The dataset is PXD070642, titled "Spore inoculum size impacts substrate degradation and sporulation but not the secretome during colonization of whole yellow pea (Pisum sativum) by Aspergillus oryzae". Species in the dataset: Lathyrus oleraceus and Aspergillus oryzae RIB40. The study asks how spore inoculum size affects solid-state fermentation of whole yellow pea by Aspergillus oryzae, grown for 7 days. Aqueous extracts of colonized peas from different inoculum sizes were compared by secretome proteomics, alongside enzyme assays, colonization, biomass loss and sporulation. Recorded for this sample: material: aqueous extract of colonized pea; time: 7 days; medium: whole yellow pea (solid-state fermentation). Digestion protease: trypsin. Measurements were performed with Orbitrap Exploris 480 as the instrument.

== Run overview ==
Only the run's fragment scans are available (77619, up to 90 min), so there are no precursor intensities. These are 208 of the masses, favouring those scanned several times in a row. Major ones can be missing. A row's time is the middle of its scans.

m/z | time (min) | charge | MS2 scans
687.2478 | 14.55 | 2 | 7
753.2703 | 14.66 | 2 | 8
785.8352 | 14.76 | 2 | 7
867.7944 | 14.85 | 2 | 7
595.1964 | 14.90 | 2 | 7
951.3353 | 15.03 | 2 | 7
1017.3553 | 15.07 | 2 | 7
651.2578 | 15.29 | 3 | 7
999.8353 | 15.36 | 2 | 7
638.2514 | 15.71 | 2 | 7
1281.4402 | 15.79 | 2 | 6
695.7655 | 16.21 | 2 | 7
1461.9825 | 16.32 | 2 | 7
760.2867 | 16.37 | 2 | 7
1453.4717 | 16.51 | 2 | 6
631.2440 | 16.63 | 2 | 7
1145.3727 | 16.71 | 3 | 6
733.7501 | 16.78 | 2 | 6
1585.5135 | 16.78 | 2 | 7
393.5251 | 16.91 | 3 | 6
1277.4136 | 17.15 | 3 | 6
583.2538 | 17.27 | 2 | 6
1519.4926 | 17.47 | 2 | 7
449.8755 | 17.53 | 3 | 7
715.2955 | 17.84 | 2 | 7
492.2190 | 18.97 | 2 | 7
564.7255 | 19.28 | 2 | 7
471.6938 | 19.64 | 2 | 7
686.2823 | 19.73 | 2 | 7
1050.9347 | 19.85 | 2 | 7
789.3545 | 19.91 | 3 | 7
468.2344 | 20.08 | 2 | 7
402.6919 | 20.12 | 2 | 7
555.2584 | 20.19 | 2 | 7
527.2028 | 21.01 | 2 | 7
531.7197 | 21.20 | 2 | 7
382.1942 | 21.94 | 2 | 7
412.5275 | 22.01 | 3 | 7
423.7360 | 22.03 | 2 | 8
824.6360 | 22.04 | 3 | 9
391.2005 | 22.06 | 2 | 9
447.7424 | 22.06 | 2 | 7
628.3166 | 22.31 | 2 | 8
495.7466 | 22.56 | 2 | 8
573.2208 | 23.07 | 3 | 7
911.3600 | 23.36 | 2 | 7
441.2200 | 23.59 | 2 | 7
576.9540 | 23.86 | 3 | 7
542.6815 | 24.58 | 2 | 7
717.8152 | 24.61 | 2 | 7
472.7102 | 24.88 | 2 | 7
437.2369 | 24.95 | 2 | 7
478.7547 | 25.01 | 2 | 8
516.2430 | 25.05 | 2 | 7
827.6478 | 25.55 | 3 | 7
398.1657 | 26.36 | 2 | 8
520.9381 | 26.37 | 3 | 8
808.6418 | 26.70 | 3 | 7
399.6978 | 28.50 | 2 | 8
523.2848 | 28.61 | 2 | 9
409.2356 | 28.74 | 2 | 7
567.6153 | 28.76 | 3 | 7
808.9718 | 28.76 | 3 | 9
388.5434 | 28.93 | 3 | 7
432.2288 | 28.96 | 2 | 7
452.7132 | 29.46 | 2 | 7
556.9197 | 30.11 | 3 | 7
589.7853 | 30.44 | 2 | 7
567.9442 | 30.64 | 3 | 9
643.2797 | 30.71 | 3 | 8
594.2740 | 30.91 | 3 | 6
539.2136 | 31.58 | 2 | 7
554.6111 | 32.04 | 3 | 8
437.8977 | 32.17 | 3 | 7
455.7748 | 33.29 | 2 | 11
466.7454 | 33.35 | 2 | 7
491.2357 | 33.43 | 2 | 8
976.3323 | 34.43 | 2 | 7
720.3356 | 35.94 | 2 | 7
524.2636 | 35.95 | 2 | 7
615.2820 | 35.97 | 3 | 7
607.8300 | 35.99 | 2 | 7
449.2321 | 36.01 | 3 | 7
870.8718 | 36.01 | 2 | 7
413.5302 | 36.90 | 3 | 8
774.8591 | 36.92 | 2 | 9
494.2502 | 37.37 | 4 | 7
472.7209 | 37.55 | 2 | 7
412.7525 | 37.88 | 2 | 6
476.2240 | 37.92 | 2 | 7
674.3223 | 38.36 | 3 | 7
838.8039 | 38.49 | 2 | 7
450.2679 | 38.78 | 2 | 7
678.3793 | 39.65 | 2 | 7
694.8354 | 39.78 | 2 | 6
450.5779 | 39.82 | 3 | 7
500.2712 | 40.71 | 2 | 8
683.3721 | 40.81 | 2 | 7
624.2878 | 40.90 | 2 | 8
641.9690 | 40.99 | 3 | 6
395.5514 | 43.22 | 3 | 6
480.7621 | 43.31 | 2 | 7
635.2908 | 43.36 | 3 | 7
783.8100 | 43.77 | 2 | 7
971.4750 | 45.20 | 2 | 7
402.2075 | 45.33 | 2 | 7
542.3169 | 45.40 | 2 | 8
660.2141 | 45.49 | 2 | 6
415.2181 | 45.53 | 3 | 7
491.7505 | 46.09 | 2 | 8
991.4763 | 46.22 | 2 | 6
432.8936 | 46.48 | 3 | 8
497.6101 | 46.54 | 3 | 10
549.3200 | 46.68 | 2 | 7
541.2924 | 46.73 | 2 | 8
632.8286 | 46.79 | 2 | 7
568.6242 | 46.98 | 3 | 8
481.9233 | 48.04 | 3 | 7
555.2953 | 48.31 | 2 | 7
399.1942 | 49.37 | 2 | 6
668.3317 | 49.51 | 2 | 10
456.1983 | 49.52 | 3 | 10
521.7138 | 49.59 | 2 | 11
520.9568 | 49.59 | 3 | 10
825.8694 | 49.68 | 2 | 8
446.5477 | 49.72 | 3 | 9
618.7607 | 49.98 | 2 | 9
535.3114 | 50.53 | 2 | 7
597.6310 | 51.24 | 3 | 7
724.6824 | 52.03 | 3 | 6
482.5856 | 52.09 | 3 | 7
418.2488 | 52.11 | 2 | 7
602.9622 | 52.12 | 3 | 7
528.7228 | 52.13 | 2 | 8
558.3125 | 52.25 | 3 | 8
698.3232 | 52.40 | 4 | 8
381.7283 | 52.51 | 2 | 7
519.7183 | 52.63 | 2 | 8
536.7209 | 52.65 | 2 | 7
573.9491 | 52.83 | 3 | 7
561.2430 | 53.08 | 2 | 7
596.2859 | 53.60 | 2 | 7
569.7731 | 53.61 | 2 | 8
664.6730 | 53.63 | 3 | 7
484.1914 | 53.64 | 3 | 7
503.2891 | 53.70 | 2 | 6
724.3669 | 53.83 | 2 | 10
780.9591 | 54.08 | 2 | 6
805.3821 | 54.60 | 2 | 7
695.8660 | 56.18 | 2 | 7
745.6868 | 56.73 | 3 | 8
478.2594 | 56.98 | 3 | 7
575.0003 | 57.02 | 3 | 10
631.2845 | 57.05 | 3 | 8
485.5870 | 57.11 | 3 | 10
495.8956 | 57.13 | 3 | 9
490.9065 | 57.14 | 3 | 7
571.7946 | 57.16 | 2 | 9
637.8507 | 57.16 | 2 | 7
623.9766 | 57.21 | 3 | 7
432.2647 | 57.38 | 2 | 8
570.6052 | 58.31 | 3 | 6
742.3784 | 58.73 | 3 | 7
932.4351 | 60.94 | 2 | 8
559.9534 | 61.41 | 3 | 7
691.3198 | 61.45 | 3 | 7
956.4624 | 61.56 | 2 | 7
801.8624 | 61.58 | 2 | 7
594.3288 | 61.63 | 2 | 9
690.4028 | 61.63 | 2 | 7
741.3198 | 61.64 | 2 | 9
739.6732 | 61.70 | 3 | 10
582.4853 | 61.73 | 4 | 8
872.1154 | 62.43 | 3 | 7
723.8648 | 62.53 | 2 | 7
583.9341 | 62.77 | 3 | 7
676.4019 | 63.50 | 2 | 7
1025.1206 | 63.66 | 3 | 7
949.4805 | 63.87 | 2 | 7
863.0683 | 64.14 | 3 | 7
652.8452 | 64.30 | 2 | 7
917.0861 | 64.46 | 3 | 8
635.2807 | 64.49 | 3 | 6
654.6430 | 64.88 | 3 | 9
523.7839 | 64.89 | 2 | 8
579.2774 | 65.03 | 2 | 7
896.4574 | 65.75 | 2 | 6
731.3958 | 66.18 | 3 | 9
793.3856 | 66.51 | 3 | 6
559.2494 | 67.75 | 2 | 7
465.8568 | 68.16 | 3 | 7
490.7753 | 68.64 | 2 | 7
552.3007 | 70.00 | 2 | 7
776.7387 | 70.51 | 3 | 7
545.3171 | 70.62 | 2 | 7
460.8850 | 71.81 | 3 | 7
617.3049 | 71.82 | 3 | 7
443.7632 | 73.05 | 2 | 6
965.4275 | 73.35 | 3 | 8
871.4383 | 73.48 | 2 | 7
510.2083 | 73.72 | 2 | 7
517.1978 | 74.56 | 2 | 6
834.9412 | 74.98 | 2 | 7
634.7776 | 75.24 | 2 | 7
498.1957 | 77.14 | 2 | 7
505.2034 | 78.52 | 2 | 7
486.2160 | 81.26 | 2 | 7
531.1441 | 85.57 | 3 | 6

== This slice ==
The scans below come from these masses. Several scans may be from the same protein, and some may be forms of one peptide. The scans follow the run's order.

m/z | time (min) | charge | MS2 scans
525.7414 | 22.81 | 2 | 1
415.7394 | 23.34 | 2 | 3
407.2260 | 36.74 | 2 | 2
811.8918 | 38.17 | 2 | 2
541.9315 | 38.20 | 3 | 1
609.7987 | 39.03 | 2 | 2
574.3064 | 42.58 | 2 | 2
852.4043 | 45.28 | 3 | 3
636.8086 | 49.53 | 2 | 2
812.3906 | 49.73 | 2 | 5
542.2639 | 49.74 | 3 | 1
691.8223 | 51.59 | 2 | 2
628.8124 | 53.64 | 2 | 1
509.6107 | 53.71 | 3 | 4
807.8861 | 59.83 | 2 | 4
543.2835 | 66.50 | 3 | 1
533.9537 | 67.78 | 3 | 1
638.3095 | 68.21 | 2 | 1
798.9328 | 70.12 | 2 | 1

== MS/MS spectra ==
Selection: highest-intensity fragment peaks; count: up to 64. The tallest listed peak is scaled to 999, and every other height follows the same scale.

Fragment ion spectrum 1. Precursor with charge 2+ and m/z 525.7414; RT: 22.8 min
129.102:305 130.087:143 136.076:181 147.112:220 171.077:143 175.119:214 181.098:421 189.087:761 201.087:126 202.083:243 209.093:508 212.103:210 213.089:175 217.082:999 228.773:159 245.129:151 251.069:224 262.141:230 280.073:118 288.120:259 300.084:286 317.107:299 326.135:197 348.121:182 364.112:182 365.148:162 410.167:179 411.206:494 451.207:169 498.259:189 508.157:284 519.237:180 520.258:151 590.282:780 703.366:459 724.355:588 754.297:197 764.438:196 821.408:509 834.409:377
Fragment ions: y1 (147.112); y2 (262.141); y4 (519.237); y5 (590.282); y6 (703.366); y7 (834.409); b2 (217.082); b3 (348.121); y1-H2O (129.102); y1-NH3 (130.087); a2 (189.087)
Peptide call: SEMLAEQDK
Posterior probability: 99%
From: DNA, SC009 (AO090009000579, Q2UTV2)

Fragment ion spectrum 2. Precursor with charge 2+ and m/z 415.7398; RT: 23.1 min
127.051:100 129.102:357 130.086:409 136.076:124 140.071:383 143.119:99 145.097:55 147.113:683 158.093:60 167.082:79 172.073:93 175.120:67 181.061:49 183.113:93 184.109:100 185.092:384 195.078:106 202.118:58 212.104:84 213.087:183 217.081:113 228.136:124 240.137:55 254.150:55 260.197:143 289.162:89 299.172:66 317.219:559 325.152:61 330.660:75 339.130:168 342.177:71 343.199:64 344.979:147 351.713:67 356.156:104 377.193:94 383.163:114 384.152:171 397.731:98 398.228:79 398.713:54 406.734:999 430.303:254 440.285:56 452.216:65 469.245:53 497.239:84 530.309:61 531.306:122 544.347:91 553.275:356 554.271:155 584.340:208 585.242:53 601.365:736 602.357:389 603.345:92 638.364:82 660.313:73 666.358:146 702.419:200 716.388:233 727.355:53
Fragment ions: y1 (147.113); y2 (260.197); y3 (317.219); y4 (430.303); y5 (544.347); y6 (601.365); y7 (702.419); y7++ (351.713); y1-H2O (129.102); y1-NH3 (130.086); y6-NH3 (584.340); y7-NH3++ (343.199); b2-H2O (212.104); b2-NH3 (213.087); b4-H2O (383.163); b4-NH3 (384.152); b5-NH3 (497.239); b6-H2O (553.275); b7-H2O (666.358); a2 (202.118); p-H2O++ (406.734); int GN (172.073); int NI (228.136); int GNIG (342.177)
Peptide call: QTGNIGIK
Posterior probability: 99%
From: Superoxide dismutase (AO090003001062, Q2UJV1)

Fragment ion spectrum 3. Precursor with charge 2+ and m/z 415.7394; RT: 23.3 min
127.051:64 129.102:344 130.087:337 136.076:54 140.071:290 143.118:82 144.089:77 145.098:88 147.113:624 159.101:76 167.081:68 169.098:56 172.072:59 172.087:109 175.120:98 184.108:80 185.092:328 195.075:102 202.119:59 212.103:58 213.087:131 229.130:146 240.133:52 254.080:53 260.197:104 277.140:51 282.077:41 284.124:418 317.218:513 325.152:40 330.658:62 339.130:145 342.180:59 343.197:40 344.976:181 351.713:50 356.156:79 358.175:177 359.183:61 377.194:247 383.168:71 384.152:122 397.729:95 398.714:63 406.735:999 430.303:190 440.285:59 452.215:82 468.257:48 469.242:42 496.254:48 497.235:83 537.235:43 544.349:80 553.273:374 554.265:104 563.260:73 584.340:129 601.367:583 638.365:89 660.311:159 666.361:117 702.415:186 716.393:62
The same precursor as scan 2 and at about the same time. Shared peaks include that scan's y1, y2, y3, y4, y5, y6, y7 and y7++.
Fragment ions: y1 (147.113); y2 (260.197); y3 (317.218); y4 (430.303); y5 (544.349); y6 (601.367); y7 (702.415); y7++ (351.713); y1-H2O (129.102); y1-NH3 (130.087); y6-NH3 (584.340); y7-NH3++ (343.197); b2-H2O (212.103); b2-NH3 (213.087); b4-H2O (383.168); b4-NH3 (384.152); b5-H2O (496.254); b5-NH3 (497.235); b6-H2O (553.273); b7-H2O (666.361); a2 (202.119); p-H2O++ (406.735); int GN (172.072); int GNIG (342.180)
Peptide call: QTGNIGIK
Posterior probability: 99%
From: Superoxide dismutase (AO090003001062, Q2UJV1)

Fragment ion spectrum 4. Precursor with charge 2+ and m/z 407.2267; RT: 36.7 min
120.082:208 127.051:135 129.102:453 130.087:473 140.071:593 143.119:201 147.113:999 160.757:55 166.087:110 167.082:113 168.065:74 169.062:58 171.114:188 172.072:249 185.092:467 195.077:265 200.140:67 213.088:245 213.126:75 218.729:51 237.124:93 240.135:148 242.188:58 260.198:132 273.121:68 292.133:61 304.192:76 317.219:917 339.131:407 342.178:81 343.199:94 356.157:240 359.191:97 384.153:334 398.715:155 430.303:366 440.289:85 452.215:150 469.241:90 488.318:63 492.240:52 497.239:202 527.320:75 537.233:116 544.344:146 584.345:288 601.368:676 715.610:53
Relative to scan 3, this peptide measures about 17.03 Da lighter. Shared peaks include that scan's y1, y2, y3, y4, y5 and y6.
Fragment ions: y1 (147.113); y2 (260.198); y3 (317.219); y4 (430.303); y5 (544.344); y6 (601.368); b2 (213.088); b4 (384.153); b5 (497.239); y1-H2O (129.102); y1-NH3 (130.087); y2-H2O (242.188); y5-NH3 (527.320); y6-NH3 (584.345); y7-NH3++ (343.199); b2-H2O (195.077); b6-NH3 (537.233); a2 (185.092); a4 (356.157); a5 (469.241); p-NH3++ (398.715); int IG-CO (143.119); int IG (171.114); int GN (172.072); int TGN (273.121); int GNIG (342.178)
Peptide call: [-17.0265]-QTGNIGIK
Posterior probability: 99%
From: Superoxide dismutase (AO090003001062, Q2UJV1)

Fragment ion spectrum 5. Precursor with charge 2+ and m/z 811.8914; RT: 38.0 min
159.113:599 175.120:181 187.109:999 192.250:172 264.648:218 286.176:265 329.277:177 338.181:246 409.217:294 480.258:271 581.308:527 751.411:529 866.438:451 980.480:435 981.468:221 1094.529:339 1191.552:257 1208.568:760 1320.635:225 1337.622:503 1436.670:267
Fragment ions: y1 (175.120); y2 (338.181); y3 (409.217); y4 (480.258); y5 (581.308); y7 (751.411); y8 (866.438); y9 (980.480); y10 (1094.529); y11 (1208.568); y12 (1337.622); y13 (1436.670); b2 (187.109); b3 (286.176); y11-NH3 (1191.552); a2 (159.113)
Peptide call: SVVENNNDGLTAAYR
Posterior probability: 99%
From: DNA, SC009 (AO090009000579, Q2UTV2)

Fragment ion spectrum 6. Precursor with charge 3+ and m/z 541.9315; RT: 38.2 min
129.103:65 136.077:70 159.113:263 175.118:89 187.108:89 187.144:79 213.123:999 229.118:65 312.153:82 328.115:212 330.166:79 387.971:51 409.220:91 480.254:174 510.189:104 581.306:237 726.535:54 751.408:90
Fragment ions: y1 (175.118); y3 (409.220); y4 (480.254); y5 (581.306); y7 (751.408); b2 (187.108); a2 (159.113); Imm-Y (136.077)
Peptide call: SVVENNNDGLTAAYR via the M+1 peak
Posterior probability: 90%
From: DNA, SC009 (AO090009000579, Q2UTV2)

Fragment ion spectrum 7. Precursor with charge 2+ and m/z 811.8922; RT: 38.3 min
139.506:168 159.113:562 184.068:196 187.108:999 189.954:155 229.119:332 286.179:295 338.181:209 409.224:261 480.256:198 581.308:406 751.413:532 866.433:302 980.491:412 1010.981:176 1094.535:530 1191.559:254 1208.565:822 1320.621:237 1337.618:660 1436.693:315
The same precursor as scan 5 and at about the same time. Shared peaks include scan 5's y5, y7, y8, y9, y10, y11, y12 and y13.
Fragment ions: y2 (338.181); y3 (409.224); y4 (480.256); y5 (581.308); y7 (751.413); y8 (866.433); y9 (980.491); y10 (1094.535); y11 (1208.565); y12 (1337.618); y13 (1436.693); b2 (187.108); b3 (286.179); y11-NH3 (1191.559); a2 (159.113); int VE (229.119)
Peptide call: SVVENNNDGLTAAYR
Posterior probability: 99%
From: DNA, SC009 (AO090009000579, Q2UTV2)

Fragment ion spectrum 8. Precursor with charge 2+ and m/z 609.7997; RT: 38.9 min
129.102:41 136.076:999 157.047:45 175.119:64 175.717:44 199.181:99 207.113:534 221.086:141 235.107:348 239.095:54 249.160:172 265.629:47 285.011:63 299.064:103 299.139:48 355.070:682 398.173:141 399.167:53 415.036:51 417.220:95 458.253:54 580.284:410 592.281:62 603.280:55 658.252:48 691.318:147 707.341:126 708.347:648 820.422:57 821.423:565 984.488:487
Fragment ions: y1 (175.119); y3 (417.220); y4 (580.284); y5 (708.347); y6 (821.423); y7 (984.488); b2 (235.107); b3 (398.173); y5-NH3 (691.318); a2 (207.113); Imm-Y (136.076)
Peptide call: AYYLQYQNR
Posterior probability: 99%
From: Superoxide dismutase (AO090003001062, Q2UJV1)

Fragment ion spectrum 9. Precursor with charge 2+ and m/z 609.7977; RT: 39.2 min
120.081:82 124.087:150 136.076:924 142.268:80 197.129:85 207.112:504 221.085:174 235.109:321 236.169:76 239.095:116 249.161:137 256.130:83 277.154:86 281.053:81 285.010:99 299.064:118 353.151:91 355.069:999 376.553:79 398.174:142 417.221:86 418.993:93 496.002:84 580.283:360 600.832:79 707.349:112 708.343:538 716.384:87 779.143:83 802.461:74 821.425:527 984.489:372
Same precursor as scan 8 and at about the same time. Recurring here: scan 8's b2, b3, y3, y4, y5, y6 and y7.
Fragment ions: y3 (417.221); y4 (580.283); y5 (708.343); y6 (821.425); y7 (984.489); b2 (235.109); b3 (398.174); a2 (207.112); int YL-CO (249.161); int YL (277.154); Imm-Y (136.076)
Peptide call: AYYLQYQNR
Posterior probability: 99%
From: Superoxide dismutase (AO090003001062, Q2UJV1)

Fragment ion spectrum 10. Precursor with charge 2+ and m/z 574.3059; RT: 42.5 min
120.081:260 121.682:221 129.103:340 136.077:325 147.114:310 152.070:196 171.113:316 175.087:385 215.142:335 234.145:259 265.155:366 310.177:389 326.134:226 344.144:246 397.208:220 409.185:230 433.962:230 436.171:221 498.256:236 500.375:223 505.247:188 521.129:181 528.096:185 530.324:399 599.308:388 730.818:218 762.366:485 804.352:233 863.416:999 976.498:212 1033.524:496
Fragment ions: y1 (147.114); y2 (234.145); y3 (397.208); y4 (498.256); y5 (599.308); y6 (762.366); y7 (863.416); y8 (976.498); y9 (1033.524); b2 (171.113); y1-H2O (129.103); int IT (215.142); Imm-Y (136.077)
Peptide call: LGITYTTYSK via the M+1 peak
Posterior probability: 99%
From: DNA, SC009 (AO090009000579, Q2UTV2)

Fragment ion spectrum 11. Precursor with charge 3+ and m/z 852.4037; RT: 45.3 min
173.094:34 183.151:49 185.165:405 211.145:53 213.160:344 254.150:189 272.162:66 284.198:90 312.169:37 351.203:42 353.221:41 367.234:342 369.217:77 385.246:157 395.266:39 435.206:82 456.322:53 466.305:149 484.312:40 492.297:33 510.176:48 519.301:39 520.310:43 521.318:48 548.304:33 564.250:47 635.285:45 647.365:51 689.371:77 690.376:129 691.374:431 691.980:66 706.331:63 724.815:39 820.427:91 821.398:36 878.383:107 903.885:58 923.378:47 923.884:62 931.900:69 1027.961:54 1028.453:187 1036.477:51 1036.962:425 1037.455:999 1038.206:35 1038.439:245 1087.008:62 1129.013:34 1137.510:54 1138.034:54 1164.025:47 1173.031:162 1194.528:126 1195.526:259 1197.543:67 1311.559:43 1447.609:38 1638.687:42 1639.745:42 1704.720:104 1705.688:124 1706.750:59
Fragment ions: y3 (435.206); y4 (564.250); y5 (635.285); y6 (706.331); y10 (1194.528); b2 (213.160); b3 (284.198); b4 (385.246); b5 (484.312); b4-H2O (367.234); b5-H2O (466.305); a2 (185.165); a5 (456.322); int VAT-H2O (254.150); int VAT (272.162); int ATVP (369.217); int PC[+57.0215]HD (510.176)
Peptide call: LVATVPLGTPC[+57.0215]HDPNYNAAEC[+57.0215]QK
Posterior probability: 90%
From: DNA, SC009 (AO090009000579, Q2UTV2)

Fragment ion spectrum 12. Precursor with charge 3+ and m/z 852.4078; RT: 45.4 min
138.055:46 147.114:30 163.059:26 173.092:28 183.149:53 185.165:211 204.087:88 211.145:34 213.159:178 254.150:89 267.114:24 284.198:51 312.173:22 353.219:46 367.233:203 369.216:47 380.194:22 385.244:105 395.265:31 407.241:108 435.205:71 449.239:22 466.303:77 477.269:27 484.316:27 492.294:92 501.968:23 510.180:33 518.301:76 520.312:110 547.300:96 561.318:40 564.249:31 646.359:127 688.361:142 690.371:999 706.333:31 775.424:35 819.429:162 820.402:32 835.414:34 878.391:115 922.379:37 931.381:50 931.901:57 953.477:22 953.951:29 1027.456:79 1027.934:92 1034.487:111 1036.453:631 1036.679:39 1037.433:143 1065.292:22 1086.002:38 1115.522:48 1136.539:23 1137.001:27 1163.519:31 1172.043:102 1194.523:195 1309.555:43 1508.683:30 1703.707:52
The same precursor as scan 11 and at about the same time. Recurring here: scan 11's b2, b3, b4, b5, y3, y4, y6 and y10.
Fragment ions: y1 (147.114); y3 (435.205); y4 (564.249); y6 (706.333); y10 (1194.523); y11 (1309.555); y14 (1703.707); y16++ (931.381); y18++ (1036.453); y19++ (1086.002); y20++ (1136.539); y21++ (1172.043); b2 (213.159); b3 (284.198); b4 (385.244); b5 (484.316); y16-H2O++ (922.379); y18-H2O++ (1027.456); y18-NH3++ (1027.934); y21-NH3++ (1163.519); b4-H2O (367.233); b5-H2O (466.303); a2 (185.165); int AT (173.092); int PL-CO (183.149); int PL (211.145); int ATVP (369.216); int PC[+57.0215]HD (510.180)
Peptide call: LVATVPLGTPC[+57.0215]HDPNYNAAEC[+57.0215]QK
Posterior probability: 99%
From: DNA, SC009 (AO090009000579, Q2UTV2)

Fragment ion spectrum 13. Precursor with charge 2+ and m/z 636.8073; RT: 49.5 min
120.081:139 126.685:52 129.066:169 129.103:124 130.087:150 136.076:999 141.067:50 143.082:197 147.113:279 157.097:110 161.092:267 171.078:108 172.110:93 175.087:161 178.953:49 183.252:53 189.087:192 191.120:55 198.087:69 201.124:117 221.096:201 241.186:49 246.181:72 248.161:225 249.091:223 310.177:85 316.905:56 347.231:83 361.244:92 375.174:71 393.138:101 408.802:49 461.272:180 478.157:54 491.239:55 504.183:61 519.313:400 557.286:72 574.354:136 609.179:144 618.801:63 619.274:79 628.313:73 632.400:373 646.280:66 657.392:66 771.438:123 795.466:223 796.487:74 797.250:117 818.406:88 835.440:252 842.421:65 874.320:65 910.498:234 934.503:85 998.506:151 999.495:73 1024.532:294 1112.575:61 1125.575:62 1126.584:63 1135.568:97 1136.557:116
Fragment ions: y1 (147.113); y2 (248.161); y3 (361.244); y5 (519.313); y6 (632.400); y7 (795.466); y8 (910.498); y9 (1024.532); y10 (1125.575); b2 (249.091); b4 (478.157); y1-H2O (129.103); y1-NH3 (130.087); a2 (221.096); int IS (201.124); int NDY (393.138); Imm-Y (136.076); y10 13C (1126.584)
Peptide call: M[+15.9949]TNDYISALTK
Posterior probability: 99%
From: DNA, SC009 (AO090009000579, Q2UTV2)

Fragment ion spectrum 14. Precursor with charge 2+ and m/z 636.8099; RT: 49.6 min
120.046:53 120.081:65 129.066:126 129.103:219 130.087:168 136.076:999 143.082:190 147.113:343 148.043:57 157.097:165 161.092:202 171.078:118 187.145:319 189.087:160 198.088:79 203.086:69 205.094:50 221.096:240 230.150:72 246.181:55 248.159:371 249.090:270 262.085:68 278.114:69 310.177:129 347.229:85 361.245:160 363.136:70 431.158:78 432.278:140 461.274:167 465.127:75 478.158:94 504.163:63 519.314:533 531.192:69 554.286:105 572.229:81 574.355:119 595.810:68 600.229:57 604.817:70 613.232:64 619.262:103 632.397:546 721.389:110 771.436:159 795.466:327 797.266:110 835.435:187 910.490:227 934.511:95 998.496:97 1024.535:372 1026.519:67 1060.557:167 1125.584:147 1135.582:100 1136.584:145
Same precursor as scan 13 and at about the same time. Shared peaks include scan 13's y2, y3, y5, y6, y7, y8, y9 and y10.
Fragment ions: y1 (147.113); y2 (248.159); y3 (361.245); y4 (432.278); y5 (519.314); y6 (632.397); y7 (795.466); y8 (910.490); y9 (1024.535); y10 (1125.584); b2 (249.090); b3 (363.136); b4 (478.158); y1-H2O (129.103); y1-NH3 (130.087); y2-H2O (230.150); y10-H2O++ (554.286); a1 (120.046); a2 (221.096); Imm-Y (136.076)
Peptide call: M[+15.9949]TNDYISALTK
Posterior probability: 99%
From: DNA, SC009 (AO090009000579, Q2UTV2)

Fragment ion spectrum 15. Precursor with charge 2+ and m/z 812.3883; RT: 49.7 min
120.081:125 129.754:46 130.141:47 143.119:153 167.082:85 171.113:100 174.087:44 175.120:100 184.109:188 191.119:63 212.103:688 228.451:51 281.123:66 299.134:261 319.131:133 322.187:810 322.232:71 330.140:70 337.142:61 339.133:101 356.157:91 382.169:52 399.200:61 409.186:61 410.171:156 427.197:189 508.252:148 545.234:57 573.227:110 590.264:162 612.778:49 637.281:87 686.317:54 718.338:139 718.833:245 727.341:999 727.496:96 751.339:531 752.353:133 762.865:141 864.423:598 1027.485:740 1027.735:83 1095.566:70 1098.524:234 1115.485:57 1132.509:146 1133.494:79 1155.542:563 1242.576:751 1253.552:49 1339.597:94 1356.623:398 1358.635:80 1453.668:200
Fragment ions: y1 (175.120); y2 (322.187); y4 (508.252); y6 (751.339); y7 (864.423); y8 (1027.485); y9 (1098.524); y10 (1155.542); y11 (1242.576); y12 (1356.623); y13 (1453.668); y13++ (727.341); y14++ (762.865); b2 (171.113); y12-NH3 (1339.597); y13-H2O++ (718.338); y13-NH3++ (718.833); a2 (143.119); int PN-CO (184.109); int PN (212.103); int PNS-H2O (281.123); int PNS (299.134); int NSGA (330.140); int PNSG (356.157); int PNSGA (427.197); Imm-F (120.081)
Peptide call: VAPNSGAYLNEADFR
Posterior probability: 99%
From: DNA, SC009 (AO090009000579, Q2UTV2)

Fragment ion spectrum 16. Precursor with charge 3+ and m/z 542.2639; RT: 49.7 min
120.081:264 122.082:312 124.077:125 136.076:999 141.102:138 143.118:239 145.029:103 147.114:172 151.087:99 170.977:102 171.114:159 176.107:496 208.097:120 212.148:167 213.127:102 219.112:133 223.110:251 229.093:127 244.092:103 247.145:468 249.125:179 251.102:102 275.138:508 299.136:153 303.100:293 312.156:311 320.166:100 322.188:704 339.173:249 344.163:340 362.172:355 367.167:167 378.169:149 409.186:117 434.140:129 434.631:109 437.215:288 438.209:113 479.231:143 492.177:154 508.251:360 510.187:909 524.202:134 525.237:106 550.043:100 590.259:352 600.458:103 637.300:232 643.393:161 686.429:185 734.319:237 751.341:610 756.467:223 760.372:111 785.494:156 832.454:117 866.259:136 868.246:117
Fragment ions: y2 (322.188); y3 (437.215); y3++ (219.112); y4 (508.251); y5 (637.300); y6 (751.341); b2 (171.114); b8 (760.372); y6-NH3 (734.319); y6-H2O++ (367.167); a2 (143.118); int PNS (299.136); int PNSGAY (590.259); Imm-F (120.081); Imm-Y (136.076)
Peptide call: VAPNSGAYLNEADFR via the M+1 peak
Posterior probability: 99%
From: DNA, SC009 (AO090009000579, Q2UTV2)

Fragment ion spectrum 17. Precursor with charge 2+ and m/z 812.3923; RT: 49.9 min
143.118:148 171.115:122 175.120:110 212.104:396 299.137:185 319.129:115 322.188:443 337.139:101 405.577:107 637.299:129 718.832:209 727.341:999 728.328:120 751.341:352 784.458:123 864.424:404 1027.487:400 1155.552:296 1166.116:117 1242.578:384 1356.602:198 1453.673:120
The same precursor as scan 15 and at about the same time. Shared peaks include scan 15's y2, y6, y7, y8, y10, y11, y13 and y13++.
Fragment ions: y1 (175.120); y2 (322.188); y5 (637.299); y6 (751.341); y7 (864.424); y8 (1027.487); y10 (1155.552); y11 (1242.578); y13 (1453.673); y13++ (727.341); b2 (171.115); y13-NH3++ (718.832); a2 (143.118); int PN (212.104); int PNS (299.137)
Peptide call: VAPNSGAYLNEADFR
Posterior probability: 99%
From: DNA, SC009 (AO090009000579, Q2UTV2)

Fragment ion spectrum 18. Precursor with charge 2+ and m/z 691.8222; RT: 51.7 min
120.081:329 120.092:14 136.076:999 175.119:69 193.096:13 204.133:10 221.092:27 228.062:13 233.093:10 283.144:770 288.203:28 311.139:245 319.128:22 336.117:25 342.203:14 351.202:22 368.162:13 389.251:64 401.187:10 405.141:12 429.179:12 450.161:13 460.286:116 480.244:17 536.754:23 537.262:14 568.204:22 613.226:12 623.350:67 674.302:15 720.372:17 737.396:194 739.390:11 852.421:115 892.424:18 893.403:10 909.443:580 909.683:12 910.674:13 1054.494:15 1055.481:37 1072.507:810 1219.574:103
Fragment ions: y1 (175.119); y2 (288.203); y3 (389.251); y4 (460.286); y5 (623.350); y6 (737.396); y7 (852.421); y8 (909.443); y9 (1072.507); y9++ (536.754); y10 (1219.574); b2 (311.139); y6-NH3 (720.372); y8-NH3 (892.424); y9-H2O (1054.494); y9-NH3 (1055.481); a2 (283.144); int YG-CO (193.096); int YG (221.092); int YGD (336.117); int FYG (368.162); int YGDN (450.161); Imm-F (120.081); Imm-Y (136.076)
Peptide call: YFYGDNYATLR
Posterior probability: 99%
From: DNA, SC009 (AO090009000579, Q2UTV2)

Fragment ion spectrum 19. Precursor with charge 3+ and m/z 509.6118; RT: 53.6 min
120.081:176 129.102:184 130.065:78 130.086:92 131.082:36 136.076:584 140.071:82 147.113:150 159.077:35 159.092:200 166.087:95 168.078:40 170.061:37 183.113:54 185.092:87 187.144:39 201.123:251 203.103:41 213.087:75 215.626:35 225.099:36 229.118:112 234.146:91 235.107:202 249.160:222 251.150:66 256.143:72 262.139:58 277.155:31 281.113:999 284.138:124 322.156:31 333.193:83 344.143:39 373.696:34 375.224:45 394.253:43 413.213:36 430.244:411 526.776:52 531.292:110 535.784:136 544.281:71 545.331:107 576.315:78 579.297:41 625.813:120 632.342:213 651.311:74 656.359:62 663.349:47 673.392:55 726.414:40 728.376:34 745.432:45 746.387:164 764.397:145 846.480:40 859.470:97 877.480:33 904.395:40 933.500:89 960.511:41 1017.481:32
Fragment ions: y1 (147.113); y2 (333.193); y3 (430.244); y3++ (215.626); y4 (531.292); y5 (632.342); y6 (745.432); y7 (846.480); y8 (933.500); y9++ (535.784); y1-H2O (129.102); y1-NH3 (130.086); y3-NH3 (413.213); y9-H2O++ (526.776); b2-H2O (213.087); b5-H2O (576.315); b6-H2O (663.349); b7-H2O (764.397); b8-H2O (877.480); a2 (203.103); Imm-W (159.092)
Peptide call: ETLIHSTITTPWK
Posterior probability: 99%
From: DNA, SC009 (AO090009000579, Q2UTV2)

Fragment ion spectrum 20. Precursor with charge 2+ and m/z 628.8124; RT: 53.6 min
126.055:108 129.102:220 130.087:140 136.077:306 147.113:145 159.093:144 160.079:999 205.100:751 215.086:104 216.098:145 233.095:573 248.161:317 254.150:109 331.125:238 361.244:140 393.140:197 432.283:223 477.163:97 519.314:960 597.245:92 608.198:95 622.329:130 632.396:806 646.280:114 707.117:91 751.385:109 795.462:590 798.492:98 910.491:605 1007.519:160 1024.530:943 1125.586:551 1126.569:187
Compared with scan 13, this peptide measures about 15.99 Da lighter. Recurring here: that scan's y2, y3, y5, y6, y7, y8, y9 and y10. Moved by the same mass: that scan's b2 to 233.095.
Fragment ions: y1 (147.113); y2 (248.161); y3 (361.244); y4 (432.283); y5 (519.314); y6 (632.396); y7 (795.462); y8 (910.491); y9 (1024.530); y10 (1125.586); b2 (233.095); y1-H2O (129.102); y1-NH3 (130.087); b2-H2O (215.086); b5-NH3 (608.198); a2 (205.100); int TN (216.098); int TND (331.125); int NDY (393.140); Imm-Y (136.077)
Peptide call: MTNDYISALTK
Posterior probability: 99%
From: DNA, SC009 (AO090009000579, Q2UTV2)

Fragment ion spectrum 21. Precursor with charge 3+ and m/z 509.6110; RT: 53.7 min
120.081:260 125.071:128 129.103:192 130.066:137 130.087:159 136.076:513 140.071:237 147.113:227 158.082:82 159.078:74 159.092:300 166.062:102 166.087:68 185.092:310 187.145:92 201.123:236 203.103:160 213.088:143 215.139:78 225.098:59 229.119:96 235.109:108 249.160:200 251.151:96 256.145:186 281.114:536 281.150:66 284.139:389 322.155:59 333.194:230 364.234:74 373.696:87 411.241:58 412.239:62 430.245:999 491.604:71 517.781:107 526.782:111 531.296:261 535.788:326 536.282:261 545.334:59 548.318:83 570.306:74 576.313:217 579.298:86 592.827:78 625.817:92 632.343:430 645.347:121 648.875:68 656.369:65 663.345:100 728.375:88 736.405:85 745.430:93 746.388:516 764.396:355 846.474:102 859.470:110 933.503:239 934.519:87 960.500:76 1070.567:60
The same precursor as scan 19 and at about the same time. Recurring here: scan 19's y2, y3, y4, y5, y6, y7, y8 and y9++.
Fragment ions: y1 (147.113); y2 (333.194); y3 (430.245); y4 (531.296); y5 (632.343); y6 (745.430); y7 (846.474); y8 (933.503); y9 (1070.567); y9++ (535.788); y11++ (648.875); y1-H2O (129.103); y1-NH3 (130.087); y3-H2O (412.239); y9-H2O++ (526.782); b2-H2O (213.088); b5-H2O (576.313); b6-H2O (663.345); b7-H2O (764.396); a2 (203.103); int TL-CO (187.145); int TL (215.139); int HS (225.098); int IH (251.151); int PW-CO (256.145); int PW (284.139); int LIH (364.234); Imm-W (159.092)
Peptide call: ETLIHSTITTPWK
Posterior probability: 99%
From: DNA, SC009 (AO090009000579, Q2UTV2)

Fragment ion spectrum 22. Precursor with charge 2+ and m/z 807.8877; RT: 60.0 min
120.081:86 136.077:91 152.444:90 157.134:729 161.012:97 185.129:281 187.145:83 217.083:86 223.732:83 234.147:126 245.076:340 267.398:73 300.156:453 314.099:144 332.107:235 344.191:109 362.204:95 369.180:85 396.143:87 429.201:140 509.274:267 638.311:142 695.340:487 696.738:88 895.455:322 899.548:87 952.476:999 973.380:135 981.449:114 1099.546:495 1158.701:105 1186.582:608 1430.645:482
Fragment ions: y2 (234.147); y3 (362.204); y4 (509.274); y5 (638.311); y6 (695.340); y8 (895.455); y9 (952.476); y10 (1099.546); y11 (1186.582); y13 (1430.645); b2 (185.129); b3 (300.156); b4 (429.201); y3-H2O (344.191); a2 (157.134); int ES (217.083); int DE (245.076); int DES-H2O (314.099); int DES (332.107); Imm-F (120.081)
Peptide call: AIDESFGSLGEFQSK
Posterior probability: 99%
From: Superoxide dismutase (AO090003001062, Q2UJV1)

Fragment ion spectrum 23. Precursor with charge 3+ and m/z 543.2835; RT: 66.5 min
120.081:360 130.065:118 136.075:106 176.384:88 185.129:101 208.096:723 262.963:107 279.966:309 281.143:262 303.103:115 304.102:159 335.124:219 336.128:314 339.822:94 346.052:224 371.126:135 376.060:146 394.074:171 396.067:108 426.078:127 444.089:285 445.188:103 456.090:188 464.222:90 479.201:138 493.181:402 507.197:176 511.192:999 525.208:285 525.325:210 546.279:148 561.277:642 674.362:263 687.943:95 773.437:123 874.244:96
Fragment ions: y3 (464.222); y4 (561.277); y4++ (281.143); y5 (674.362); y6 (773.437); b2 (185.129)
Peptide call: ALVGDVDNAVLPAW[+31.9898]R
Posterior probability: 40%
From: DNA, SC009 (AO090009000579, Q2UTV2), if the peptide is right

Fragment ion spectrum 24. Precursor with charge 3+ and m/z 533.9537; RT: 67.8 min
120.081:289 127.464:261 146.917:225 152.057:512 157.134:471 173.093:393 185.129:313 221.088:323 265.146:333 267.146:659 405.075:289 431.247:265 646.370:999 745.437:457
Fragment ions: y4++ (267.146); y5 (646.370); y6 (745.437); b2 (185.129); a2 (157.134)
Peptide call: ALVGDVDNAVLPAW[+3.9949]R
Posterior probability: 35%
From: DNA, SC009 (AO090009000579, Q2UTV2), if the peptide is right

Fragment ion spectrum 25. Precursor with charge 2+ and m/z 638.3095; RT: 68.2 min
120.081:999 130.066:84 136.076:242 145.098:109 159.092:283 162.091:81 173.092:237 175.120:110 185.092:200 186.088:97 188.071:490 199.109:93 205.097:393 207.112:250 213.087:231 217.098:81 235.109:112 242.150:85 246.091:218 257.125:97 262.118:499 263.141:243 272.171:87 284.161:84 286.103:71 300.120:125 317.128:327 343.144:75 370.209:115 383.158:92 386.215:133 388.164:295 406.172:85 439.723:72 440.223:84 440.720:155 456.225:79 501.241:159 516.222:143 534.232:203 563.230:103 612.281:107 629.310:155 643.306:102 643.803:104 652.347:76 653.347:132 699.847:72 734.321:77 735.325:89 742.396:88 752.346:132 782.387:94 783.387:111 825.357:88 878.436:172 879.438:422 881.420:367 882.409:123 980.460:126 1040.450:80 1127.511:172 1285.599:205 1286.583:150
Fragment ions: y1 (205.097); y2 (262.118); y4 (406.172); y5 (534.232); b2 (246.091); b3 (317.128); b4 (388.164); b7 (629.310); b8 (742.396); y5-H2O (516.222); b7-NH3 (612.281); int LAG (242.150); int NAA (257.125); int NAAL (370.209); Imm-W (159.092)
Peptide call: MNAALAGIQGSGW
Posterior probability: 99%
From: Superoxide dismutase (AO090003001062, Q2UJV1)

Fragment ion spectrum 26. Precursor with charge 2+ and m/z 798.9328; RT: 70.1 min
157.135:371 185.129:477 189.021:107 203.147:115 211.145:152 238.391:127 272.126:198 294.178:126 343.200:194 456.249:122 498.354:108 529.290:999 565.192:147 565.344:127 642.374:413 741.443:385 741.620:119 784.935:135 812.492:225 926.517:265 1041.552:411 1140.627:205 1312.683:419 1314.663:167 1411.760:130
Fragment ions: y4 (529.290); y5 (642.374); y6 (741.443); y7 (812.492); y8 (926.517); y9 (1041.552); y10 (1140.627); y12 (1312.683); y13 (1411.760); b2 (185.129); b5 (456.249); a2 (157.135); int LP (211.145); int VGD (272.126)
Peptide call: ALVGDVDNAVLPAWR via the M+1 peak
Posterior probability: 99%
From: DNA, SC009 (AO090009000579, Q2UTV2)

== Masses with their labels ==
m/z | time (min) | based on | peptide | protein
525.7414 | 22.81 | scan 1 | SEMLAEQDK | DNA, SC009 (Q2UTV2)
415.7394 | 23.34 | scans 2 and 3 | QTGNIGIK | Superoxide dismutase (Q2UJV1)
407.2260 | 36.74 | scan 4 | [-17.0265]-QTGNIGIK | Superoxide dismutase (Q2UJV1)
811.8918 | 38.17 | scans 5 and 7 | SVVENNNDGLTAAYR | DNA, SC009 (Q2UTV2)
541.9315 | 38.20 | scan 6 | SVVENNNDGLTAAYR via the M+1 peak | DNA, SC009 (Q2UTV2)
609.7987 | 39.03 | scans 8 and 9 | AYYLQYQNR | Superoxide dismutase (Q2UJV1)
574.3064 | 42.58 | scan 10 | LGITYTTYSK via the M+1 peak | DNA, SC009 (Q2UTV2)
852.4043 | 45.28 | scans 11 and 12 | LVATVPLGTPC[+57.0215]HDPNYNAAEC[+57.0215]QK | DNA, SC009 (Q2UTV2)
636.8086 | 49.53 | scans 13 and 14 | M[+15.9949]TNDYISALTK | DNA, SC009 (Q2UTV2)
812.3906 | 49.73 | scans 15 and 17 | VAPNSGAYLNEADFR | DNA, SC009 (Q2UTV2)
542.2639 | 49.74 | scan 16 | VAPNSGAYLNEADFR via the M+1 peak | DNA, SC009 (Q2UTV2)
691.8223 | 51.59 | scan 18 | YFYGDNYATLR | DNA, SC009 (Q2UTV2)
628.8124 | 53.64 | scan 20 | MTNDYISALTK | DNA, SC009 (Q2UTV2)
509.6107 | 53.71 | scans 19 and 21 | ETLIHSTITTPWK | DNA, SC009 (Q2UTV2)
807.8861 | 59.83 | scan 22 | AIDESFGSLGEFQSK | Superoxide dismutase (Q2UJV1)
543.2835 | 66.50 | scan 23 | ALVGDVDNAVLPAW[+31.9898]R (only a guess) | DNA, SC009 (Q2UTV2), if the peptide is right
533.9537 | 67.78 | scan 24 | ALVGDVDNAVLPAW[+3.9949]R (only a guess) | DNA, SC009 (Q2UTV2), if the peptide is right
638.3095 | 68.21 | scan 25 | MNAALAGIQGSGW | Superoxide dismutase (Q2UJV1)
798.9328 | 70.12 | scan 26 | ALVGDVDNAVLPAWR via the M+1 peak | DNA, SC009 (Q2UTV2)

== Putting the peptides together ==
- Scans 1, 5, 6, 7, 10, 11, 12, 13, 14, 15, 16, 17, 18, 19, 20, 21 and 26: 9 peptides of DNA, SC009 (AO090009000579, Q2UTV2). These scans cover residues 52-74, 372-381, 412-426, 445-472, 477-511 and 518-528 of its 562 residues. Scans 23 and 24 may belong here too.
- Scans 2, 3, 4, 8, 9, 22 and 25: 4 peptides of Superoxide dismutase (AO090003001062, Q2UJV1). These scans cover residues 134-161, 169-176 and 200-208 of its 230 residues.